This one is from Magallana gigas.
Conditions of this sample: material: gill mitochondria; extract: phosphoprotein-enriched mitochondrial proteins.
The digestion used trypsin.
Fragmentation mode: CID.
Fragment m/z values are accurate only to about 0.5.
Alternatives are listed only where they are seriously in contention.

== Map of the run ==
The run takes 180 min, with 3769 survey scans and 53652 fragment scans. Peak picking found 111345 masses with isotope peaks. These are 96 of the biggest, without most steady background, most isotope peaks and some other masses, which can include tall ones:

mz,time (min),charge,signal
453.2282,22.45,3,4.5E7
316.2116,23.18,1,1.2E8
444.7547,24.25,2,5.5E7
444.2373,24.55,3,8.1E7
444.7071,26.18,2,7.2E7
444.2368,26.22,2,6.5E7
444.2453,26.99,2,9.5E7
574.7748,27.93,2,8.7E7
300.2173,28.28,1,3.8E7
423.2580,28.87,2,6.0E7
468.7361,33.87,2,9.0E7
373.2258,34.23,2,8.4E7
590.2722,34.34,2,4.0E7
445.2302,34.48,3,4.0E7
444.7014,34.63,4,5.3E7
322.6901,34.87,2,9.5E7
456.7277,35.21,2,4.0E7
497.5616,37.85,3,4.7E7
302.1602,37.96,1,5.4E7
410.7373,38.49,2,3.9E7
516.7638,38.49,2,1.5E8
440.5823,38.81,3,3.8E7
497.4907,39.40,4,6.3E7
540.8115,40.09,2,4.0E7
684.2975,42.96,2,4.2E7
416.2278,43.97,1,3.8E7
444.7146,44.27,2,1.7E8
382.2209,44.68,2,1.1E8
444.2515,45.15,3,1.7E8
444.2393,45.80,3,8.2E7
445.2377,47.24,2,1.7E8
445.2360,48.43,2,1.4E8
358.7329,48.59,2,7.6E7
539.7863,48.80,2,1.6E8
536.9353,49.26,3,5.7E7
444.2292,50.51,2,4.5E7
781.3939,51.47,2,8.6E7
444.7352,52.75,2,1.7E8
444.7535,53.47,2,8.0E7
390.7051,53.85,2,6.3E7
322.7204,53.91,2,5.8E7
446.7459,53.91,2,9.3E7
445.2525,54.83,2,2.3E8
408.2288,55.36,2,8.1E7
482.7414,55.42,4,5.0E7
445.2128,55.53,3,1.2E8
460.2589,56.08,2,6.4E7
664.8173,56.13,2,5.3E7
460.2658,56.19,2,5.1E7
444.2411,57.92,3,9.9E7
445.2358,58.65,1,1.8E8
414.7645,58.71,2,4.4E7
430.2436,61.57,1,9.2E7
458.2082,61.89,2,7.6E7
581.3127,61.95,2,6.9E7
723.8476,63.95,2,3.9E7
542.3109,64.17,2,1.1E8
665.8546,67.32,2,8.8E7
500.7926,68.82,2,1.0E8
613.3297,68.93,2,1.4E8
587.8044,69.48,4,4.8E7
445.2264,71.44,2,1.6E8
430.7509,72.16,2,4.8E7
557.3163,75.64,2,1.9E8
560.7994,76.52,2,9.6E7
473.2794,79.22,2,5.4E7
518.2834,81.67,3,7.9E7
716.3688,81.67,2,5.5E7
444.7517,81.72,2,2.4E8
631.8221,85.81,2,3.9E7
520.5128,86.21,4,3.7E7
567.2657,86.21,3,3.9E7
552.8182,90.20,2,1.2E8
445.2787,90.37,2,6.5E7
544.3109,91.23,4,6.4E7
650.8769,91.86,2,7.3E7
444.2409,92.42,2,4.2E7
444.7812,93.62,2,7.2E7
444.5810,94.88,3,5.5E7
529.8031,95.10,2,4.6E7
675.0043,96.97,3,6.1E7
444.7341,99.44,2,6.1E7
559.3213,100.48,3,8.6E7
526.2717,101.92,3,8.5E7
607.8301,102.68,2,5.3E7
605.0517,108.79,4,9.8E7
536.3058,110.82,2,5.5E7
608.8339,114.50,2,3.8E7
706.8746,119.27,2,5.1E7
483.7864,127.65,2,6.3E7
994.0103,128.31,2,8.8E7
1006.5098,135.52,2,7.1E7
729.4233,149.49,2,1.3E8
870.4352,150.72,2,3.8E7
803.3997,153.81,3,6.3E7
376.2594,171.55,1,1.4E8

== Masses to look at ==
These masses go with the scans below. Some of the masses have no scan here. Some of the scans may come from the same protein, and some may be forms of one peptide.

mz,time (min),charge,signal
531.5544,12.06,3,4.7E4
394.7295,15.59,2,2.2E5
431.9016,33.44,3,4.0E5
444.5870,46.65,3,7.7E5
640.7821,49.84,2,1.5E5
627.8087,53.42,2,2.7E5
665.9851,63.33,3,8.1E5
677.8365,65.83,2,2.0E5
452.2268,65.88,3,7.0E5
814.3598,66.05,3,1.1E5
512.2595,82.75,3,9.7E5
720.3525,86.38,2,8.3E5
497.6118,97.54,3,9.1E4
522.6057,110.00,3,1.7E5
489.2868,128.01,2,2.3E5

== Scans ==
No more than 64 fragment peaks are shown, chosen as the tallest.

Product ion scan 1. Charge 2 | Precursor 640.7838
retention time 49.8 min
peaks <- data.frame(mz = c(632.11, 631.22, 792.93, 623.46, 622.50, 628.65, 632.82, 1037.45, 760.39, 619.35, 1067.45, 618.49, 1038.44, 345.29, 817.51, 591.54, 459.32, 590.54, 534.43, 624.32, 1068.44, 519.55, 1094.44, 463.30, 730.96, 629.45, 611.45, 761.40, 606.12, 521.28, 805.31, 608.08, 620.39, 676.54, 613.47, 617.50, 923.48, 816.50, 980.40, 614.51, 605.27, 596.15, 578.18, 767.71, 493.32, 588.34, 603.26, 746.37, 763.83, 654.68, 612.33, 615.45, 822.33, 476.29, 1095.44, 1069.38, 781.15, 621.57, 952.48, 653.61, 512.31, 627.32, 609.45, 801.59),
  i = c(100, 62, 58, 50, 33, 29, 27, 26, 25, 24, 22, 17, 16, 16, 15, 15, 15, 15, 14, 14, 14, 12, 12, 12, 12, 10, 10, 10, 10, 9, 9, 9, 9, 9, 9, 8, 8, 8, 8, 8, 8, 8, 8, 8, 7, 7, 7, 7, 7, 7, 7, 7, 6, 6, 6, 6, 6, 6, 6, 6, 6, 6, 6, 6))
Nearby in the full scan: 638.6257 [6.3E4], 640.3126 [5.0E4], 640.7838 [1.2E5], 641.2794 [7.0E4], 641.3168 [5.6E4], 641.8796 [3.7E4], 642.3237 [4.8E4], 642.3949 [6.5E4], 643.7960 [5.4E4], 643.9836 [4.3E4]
Best hit: WGGGYDGENPTK
Match confidence: 0.90
Not ruled out: none close
From: Diacylglycerol kinase (A0A8W8NDS3, Magallana gigas)
Fragment ions:
y3	345.29
y4	459.32
a5	493.32
y10^2	519.55
b5	521.28
y5	588.34
y6-H2O	627.32
prec-H2O^2	632.11
y7	760.39
y7 iso1	761.40
b8	822.33
y8	923.48
y9	980.40
y10	1037.45
y10 iso1	1038.44
y11	1094.44
y11 iso1	1095.44

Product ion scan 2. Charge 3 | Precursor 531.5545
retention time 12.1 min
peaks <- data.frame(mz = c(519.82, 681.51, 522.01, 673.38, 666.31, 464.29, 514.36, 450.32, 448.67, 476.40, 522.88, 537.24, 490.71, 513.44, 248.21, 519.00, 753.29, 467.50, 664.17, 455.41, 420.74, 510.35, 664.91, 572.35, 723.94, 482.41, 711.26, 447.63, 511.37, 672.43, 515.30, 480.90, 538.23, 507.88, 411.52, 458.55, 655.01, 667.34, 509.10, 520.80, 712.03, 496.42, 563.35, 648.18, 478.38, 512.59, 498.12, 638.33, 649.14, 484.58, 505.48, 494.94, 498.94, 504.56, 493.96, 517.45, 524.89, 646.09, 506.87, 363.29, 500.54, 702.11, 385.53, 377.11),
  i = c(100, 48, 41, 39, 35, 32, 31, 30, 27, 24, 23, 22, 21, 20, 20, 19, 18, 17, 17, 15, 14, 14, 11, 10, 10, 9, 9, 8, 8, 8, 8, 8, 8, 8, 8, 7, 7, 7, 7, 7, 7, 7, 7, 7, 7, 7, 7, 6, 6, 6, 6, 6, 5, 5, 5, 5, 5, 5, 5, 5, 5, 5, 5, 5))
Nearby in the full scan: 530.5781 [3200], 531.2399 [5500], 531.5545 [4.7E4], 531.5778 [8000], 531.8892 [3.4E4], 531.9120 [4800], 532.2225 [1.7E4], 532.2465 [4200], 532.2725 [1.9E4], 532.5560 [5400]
Best hit: GNLHTDDC(pam)ESSDTK
Match confidence: 0.90
Not ruled out: none close
From: Plasminogen (CGI_10002385, K1Q0M9, Magallana gigas)
Fragment ions:
y2	248.21
y3	363.29
y7^2	420.74
y4	450.32
b8-H2O^2	455.41
b8^2	464.29
y8^2	478.38
b9-H2O^2	519.82
y5	537.24
y5 iso1	538.23
b10^2	572.35
b6	638.33
y6	666.31
y6 iso1	667.34
b12^2	673.38
y12^2	711.26
b13^2	723.94
b7	753.29

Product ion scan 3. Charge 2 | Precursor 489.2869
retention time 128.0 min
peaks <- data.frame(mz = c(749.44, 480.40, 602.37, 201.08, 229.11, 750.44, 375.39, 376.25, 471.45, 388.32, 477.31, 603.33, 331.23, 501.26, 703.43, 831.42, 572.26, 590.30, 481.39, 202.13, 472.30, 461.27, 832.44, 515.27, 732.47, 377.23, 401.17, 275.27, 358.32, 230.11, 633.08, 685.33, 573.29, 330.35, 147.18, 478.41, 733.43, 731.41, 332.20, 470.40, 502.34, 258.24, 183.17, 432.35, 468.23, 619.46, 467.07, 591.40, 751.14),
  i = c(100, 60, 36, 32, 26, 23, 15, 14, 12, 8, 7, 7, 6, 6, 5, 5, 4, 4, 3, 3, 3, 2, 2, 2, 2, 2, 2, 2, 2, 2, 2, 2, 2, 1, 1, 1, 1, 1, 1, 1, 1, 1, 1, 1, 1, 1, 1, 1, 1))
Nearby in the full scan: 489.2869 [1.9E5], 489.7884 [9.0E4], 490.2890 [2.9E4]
Best hit: DLFTLLQK
Match confidence: 0.99
Not ruled out: none close
From: Uncharacterized protein (CGI_10013925, K1RJW3, Magallana gigas)
Fragment ions:
a2	201.08
b2	229.11
y6^2	375.39
y3	388.32
b4	477.31
b4 iso1	478.41
prec-H2O^2	480.40
y4	501.26
y4 iso1	502.34
b5-H2O	572.26
b5-H2O iso1	573.29
b5	590.30
b5 iso1	591.40
y5	602.37
y5 iso1	603.33
b6	703.43
y6-NH3	732.47
y6	749.44
y6 iso1	750.44
b7	831.42
b7 iso1	832.44

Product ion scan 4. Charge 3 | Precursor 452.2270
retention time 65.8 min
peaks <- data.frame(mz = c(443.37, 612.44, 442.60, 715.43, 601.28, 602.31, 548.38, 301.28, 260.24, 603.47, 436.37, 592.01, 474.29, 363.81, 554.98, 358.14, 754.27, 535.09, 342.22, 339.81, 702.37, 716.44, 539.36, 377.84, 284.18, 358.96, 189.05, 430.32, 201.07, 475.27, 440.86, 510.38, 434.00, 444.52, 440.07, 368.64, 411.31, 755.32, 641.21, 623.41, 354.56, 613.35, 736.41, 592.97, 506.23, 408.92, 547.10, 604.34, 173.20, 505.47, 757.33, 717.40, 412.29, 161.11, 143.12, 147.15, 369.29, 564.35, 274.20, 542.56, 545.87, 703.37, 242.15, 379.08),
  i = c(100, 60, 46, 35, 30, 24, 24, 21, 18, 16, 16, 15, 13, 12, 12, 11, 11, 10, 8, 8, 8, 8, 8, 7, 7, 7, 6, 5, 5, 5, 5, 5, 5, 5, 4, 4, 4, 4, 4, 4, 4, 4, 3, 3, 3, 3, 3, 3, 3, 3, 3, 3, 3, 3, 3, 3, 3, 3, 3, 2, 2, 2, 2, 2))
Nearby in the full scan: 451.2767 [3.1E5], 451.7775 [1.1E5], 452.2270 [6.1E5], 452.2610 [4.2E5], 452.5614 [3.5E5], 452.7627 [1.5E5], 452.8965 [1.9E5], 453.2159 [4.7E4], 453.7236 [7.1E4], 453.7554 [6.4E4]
Best hit: MDVHGTLPEDLK
Match confidence: 0.99
Not ruled out: none close
From: Allene oxide synthase-lipoxygenase protein (A0A8W8LDK4, Magallana gigas)
Fragment ions:
y1	147.15
y2	260.24
y5^2	301.28
y3-NH3 or y6^2	358.14
b10^2	548.38
y10^2	554.98
y5	601.28
y11^2	612.44
b6	641.21
b7	754.27
b7 iso1	755.32

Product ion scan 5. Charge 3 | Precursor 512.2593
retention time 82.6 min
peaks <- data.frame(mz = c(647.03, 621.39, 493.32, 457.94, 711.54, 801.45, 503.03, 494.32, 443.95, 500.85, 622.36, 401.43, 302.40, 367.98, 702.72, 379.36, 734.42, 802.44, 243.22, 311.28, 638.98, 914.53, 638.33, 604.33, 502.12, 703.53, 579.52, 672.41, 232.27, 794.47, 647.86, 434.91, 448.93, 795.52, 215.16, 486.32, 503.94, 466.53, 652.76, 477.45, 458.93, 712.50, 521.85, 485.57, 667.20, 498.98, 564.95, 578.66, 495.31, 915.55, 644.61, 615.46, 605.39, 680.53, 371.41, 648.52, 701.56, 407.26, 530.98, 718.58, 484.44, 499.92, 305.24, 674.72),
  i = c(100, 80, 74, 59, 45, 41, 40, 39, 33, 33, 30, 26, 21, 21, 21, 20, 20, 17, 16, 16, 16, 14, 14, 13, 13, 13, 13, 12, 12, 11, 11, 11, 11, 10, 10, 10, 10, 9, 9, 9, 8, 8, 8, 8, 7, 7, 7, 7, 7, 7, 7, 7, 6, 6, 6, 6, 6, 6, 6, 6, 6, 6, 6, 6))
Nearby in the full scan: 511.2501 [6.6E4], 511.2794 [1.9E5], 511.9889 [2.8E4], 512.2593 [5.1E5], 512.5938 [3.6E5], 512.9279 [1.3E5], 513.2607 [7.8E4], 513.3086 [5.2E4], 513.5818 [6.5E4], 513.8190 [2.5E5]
Best hit: IEKDWEIQNFGR
Match confidence: 0.99
Not ruled out: none close
From: Allene oxide synthase-lipoxygenase protein (A0A8W8LDK4, Magallana gigas)
Fragment ions:
a2 or y2-NH3	215.16
y2	232.27
b2	243.22
y5^2	311.28
y6^2	367.98
b3	371.41
y3	379.36
b6^2	401.43
b7-H2O^2	448.93
b7^2	457.94
b4	486.32
y4	493.32
b8^2	521.85
y5-NH3	604.33
y5-NH3 iso1	605.39
y5	621.39
y5 iso1	622.36
y10^2	647.03
b5	672.41
y11^2	711.54
y6	734.42
b6	801.45
b6 iso1	802.44
b7	914.53
b7 iso1	915.55

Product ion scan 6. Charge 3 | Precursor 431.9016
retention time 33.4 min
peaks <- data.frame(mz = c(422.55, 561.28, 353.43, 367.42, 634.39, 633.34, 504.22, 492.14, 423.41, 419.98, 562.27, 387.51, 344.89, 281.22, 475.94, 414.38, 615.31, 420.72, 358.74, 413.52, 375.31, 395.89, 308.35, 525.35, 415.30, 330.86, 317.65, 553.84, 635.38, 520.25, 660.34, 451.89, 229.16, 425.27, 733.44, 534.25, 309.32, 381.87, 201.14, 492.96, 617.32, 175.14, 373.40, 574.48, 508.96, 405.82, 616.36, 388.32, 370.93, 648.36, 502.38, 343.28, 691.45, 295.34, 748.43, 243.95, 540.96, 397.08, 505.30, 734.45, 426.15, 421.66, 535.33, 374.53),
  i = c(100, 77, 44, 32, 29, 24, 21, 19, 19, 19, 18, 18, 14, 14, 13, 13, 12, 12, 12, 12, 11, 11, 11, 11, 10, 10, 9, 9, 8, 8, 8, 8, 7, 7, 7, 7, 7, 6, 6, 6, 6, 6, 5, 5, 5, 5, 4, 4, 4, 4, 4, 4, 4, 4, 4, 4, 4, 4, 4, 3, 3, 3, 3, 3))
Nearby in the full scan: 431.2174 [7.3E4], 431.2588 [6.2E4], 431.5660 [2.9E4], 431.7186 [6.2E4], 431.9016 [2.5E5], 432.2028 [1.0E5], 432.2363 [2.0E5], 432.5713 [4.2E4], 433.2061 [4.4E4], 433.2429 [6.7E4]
Best hit: AVHLVNVGENNK
Match confidence: 0.99
Not ruled out: none close
From: Plectin-1 (CGI_10018998, K1R091, Magallana gigas)
Fragment ions:
y5^2	281.22
b6^2	317.65
y6^2	330.86
b7^2	367.42
y3	375.31
b8^2	395.89
b5-H2O	502.38
y4	504.22
y4 iso1	505.30
b5	520.25
y5	561.28
b11^2	574.48
b6	634.39
b6 iso1	635.38
y6	660.34
b7	733.44
b7 iso1	734.45

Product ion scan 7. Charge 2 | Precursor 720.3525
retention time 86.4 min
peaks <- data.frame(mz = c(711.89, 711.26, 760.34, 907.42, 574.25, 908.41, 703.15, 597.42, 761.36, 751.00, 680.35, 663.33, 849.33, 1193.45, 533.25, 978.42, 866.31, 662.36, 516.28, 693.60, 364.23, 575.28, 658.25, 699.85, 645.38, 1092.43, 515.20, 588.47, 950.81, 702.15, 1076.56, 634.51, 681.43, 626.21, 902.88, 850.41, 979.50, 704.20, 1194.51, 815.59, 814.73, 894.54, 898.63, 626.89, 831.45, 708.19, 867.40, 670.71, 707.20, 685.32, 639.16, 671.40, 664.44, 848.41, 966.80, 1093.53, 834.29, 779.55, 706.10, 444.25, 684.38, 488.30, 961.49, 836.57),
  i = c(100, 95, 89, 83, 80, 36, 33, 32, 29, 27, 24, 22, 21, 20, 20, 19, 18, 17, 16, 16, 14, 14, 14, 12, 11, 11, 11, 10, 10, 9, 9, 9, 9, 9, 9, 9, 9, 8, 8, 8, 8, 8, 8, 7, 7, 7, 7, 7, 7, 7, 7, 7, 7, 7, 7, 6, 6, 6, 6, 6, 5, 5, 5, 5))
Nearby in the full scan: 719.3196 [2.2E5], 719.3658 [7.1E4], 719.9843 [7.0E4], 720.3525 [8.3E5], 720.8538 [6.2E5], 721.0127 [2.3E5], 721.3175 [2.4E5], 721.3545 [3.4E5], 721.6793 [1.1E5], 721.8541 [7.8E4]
Best hit: VFTNAFGEPLGC(cam)K
Match confidence: 0.99
Not ruled out: none close
From: Allene oxide synthase-lipoxygenase protein (A0A8W8LDK4, Magallana gigas)
Fragment ions:
y3	364.23
b4-H2O	444.25
b5-H2O	515.20
b5-NH3	516.28
b5	533.25
y5	574.25
y5 iso1	575.28
y11^2	597.42
b6-NH3	663.33
b6-NH3 iso1	664.44
y12^2	670.71
b6	680.35
b6 iso1	681.43
y6-H2O	685.32
y6	703.15
y6 iso1	704.20
prec-H2O^2	711.26
y7	760.34
y7 iso1	761.36
b8-H2O	848.41
b8-NH3	849.33
b8-NH3 iso1	850.41
b8	866.31
b8 iso1	867.40
y8	907.42
y8 iso1	908.41
y9-NH3	961.49
y9	978.42
y9 iso1	979.50
b10	1076.56
y10	1092.43
y10 iso1	1093.53
y11	1193.45
y11 iso1	1194.51

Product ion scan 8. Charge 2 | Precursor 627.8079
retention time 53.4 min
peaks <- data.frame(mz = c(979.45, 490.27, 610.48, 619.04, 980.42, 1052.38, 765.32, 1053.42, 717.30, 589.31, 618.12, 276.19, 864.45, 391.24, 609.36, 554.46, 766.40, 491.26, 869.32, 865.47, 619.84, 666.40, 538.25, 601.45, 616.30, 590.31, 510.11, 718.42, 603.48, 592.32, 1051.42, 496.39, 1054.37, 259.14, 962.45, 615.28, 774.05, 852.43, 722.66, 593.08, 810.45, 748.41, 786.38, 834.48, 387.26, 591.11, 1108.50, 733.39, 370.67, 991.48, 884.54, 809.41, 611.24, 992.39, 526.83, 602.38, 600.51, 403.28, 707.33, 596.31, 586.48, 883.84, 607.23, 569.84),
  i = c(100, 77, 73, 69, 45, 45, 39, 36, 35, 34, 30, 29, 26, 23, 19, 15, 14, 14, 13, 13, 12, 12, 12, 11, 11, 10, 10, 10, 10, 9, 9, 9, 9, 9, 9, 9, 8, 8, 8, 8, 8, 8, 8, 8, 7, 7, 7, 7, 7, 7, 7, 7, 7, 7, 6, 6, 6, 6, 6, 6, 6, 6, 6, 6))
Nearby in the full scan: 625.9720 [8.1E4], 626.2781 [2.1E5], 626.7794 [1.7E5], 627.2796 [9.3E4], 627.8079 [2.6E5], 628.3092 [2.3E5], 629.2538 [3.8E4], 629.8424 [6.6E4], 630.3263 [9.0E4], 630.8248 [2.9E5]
Best hit: FQDFQVSQQK
Match confidence: 0.99
Not ruled out: none close
From: Phosphoinositide phospholipase C (CGI_10013004, K1PZR1, Magallana gigas)
Fragment ions:
b2-NH3	259.14
b2	276.19
b3	391.24
y3	403.28
y4	490.27
y4 iso1	491.26
b4	538.25
y9^2	554.46
y5	589.31
y5 iso1	590.31
prec-H2O^2	619.04
b5	666.40
y6	717.30
y6 iso1	718.42
b6-NH3	748.41
b6	765.32
b6 iso1	766.40
b7-H2O	834.48
b7	852.43
y7	864.45
y7 iso1	865.47
b8-H2O or y8-NH3	962.45
y8	979.45
b9	1108.50

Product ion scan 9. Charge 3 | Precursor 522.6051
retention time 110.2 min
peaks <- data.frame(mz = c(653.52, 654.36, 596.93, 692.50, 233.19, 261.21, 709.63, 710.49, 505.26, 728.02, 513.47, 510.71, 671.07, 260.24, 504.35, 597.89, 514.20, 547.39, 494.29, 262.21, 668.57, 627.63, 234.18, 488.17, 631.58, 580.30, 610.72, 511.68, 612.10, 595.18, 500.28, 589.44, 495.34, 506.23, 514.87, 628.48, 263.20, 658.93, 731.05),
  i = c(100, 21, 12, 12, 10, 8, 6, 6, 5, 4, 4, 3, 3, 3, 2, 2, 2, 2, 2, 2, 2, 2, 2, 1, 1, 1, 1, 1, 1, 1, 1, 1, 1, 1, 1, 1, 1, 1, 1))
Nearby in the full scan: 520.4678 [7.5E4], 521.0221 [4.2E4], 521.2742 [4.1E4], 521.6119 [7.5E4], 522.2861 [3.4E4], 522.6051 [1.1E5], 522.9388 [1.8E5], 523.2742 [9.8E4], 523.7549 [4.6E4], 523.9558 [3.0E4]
Best hit: FLLVC(cam)DKWDELK
Match confidence: 0.99
Not ruled out: none close
From: Plectin-1 (CGI_10018998, K1R091, Magallana gigas)
Fragment ions:
a2	233.19
y2	260.24
b2	261.21
y4	504.35
y8^2	547.39
y9^2	596.93
y10^2	653.52

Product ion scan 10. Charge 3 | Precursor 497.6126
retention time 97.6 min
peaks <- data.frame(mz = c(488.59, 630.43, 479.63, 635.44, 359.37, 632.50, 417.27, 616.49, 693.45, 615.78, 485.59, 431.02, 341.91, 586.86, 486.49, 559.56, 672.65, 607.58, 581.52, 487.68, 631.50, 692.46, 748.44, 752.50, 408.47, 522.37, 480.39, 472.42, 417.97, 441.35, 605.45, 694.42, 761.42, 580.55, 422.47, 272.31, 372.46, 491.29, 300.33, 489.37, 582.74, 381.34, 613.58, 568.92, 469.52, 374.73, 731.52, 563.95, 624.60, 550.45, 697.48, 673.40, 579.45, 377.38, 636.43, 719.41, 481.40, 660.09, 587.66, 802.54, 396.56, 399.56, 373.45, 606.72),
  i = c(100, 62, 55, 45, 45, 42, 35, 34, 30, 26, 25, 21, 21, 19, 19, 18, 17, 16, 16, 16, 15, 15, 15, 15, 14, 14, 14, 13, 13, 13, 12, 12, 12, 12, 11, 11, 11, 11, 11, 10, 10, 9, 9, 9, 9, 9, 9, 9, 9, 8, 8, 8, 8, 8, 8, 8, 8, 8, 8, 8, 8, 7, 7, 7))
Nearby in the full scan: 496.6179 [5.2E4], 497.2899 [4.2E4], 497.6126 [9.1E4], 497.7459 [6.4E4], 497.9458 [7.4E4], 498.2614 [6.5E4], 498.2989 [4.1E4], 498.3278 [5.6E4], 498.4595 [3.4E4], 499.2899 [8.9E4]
Best hit: FLREDSLQELIK
Match confidence: 0.98
Not ruled out: none close
From: Golgi-specific brefeldin A-resistance guanine nucleotide exchange factor 1 (CGI_10013547, K1PI78, Magallana gigas)
Fragment ions:
y6^2	372.46
b6^2	374.73
b3	417.27
y5	630.43
y5 iso1	631.50
y11^2	672.65
b6	748.44

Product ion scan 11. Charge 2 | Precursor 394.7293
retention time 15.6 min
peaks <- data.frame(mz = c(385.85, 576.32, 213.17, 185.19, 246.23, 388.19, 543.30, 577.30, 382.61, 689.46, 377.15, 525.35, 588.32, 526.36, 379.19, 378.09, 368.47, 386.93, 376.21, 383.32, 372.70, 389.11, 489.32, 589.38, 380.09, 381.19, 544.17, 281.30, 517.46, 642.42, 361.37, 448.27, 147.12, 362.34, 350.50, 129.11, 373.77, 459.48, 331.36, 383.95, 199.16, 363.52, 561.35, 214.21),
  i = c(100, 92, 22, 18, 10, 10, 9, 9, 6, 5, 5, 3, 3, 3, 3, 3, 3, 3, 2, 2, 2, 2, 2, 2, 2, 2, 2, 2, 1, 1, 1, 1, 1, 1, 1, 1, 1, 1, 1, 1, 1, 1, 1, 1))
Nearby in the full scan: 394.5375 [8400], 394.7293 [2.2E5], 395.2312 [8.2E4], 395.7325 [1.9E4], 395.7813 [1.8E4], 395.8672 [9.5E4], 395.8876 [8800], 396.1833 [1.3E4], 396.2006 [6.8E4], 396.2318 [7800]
Best hit: unidentified

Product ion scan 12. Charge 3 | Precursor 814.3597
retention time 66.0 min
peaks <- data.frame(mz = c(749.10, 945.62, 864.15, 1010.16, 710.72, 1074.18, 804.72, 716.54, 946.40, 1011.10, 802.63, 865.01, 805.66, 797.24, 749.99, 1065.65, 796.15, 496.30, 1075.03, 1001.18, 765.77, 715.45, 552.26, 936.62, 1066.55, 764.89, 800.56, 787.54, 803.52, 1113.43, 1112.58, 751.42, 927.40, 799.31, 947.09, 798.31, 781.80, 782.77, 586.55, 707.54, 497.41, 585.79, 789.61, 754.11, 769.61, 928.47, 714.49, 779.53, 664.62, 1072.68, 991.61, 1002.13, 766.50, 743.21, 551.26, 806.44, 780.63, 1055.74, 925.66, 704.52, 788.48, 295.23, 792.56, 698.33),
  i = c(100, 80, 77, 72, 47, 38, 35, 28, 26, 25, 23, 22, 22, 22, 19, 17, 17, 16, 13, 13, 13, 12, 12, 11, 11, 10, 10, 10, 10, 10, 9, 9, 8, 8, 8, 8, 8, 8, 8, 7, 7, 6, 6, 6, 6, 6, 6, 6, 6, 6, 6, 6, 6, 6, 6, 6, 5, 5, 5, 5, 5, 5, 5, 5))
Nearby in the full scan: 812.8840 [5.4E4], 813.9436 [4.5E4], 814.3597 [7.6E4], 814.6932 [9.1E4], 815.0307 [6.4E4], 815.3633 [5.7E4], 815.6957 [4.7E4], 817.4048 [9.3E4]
Best hit: FFQEYTEPDENSSGSQVPSHR
Match confidence: 0.90
Not ruled out: none close
From: Dynein light intermediate chain (A0A8W8K2W0, Magallana gigas)
Fragment ions:
y4	496.30
y4 iso1	497.41
b4	552.26
b5-NH3	698.33
b5	715.45
y19^3	716.54
y14^2	749.10
y20^3	765.77
y7-H2O	792.56
b6-NH3	799.31
y16^2	864.15
b7-H2O	927.40
y9-H2O or y17-H2O^2	936.62
y17^2 or b7	945.62
y18-H2O^2	1001.18
y18^2	1010.16
y19^2	1074.18

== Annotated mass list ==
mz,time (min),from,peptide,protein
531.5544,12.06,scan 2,GNLHTDDC(pam)ESSDTK,Plasminogen (K1Q0M9)
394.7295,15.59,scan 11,unassigned,-
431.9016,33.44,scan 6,AVHLVNVGENNK,Plectin-1 (K1R091)
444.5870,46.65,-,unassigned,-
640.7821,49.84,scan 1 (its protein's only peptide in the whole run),WGGGYDGENPTK,Diacylglycerol kinase (A0A8W8NDS3) (rests on one peptide)
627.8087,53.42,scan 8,FQDFQVSQQK,Phosphoinositide phospholipase C (K1PZR1)
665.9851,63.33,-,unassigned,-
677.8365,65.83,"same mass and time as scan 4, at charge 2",MDVHGTLPEDLK,Allene oxide synthase-lipoxygenase protein (A0A8W8LDK4)
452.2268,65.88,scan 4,MDVHGTLPEDLK,Allene oxide synthase-lipoxygenase protein (A0A8W8LDK4)
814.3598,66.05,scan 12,FFQEYTEPDENSSGSQVPSHR,Dynein light intermediate chain (A0A8W8K2W0)
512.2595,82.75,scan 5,IEKDWEIQNFGR,Allene oxide synthase-lipoxygenase protein (A0A8W8LDK4)
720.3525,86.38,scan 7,VFTNAFGEPLGC(cam)K,Allene oxide synthase-lipoxygenase protein (A0A8W8LDK4)
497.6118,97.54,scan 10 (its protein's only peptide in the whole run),FLREDSLQELIK,Golgi-specific brefeldin A-resistance guanine nucleotide exchange factor 1 (K1PI78) (rests on one peptide)
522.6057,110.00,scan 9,FLLVC(cam)DKWDELK,Plectin-1 (K1R091)
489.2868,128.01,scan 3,DLFTLLQK,Uncharacterized protein (K1RJW3)

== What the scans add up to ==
- Scans 4, 5 and 7: 3 peptides of Allene oxide synthase-lipoxygenase protein (A0A8W8LDK4, Magallana gigas). These scans cover residues 212-224, 440-451 and 497-508 of its 672 residues.
- Scans 6 and 9: 2 peptides of Plectin-1 (CGI_10018998, K1R091, Magallana gigas). These scans cover residues 202-213 and 545-556 of its 875 residues.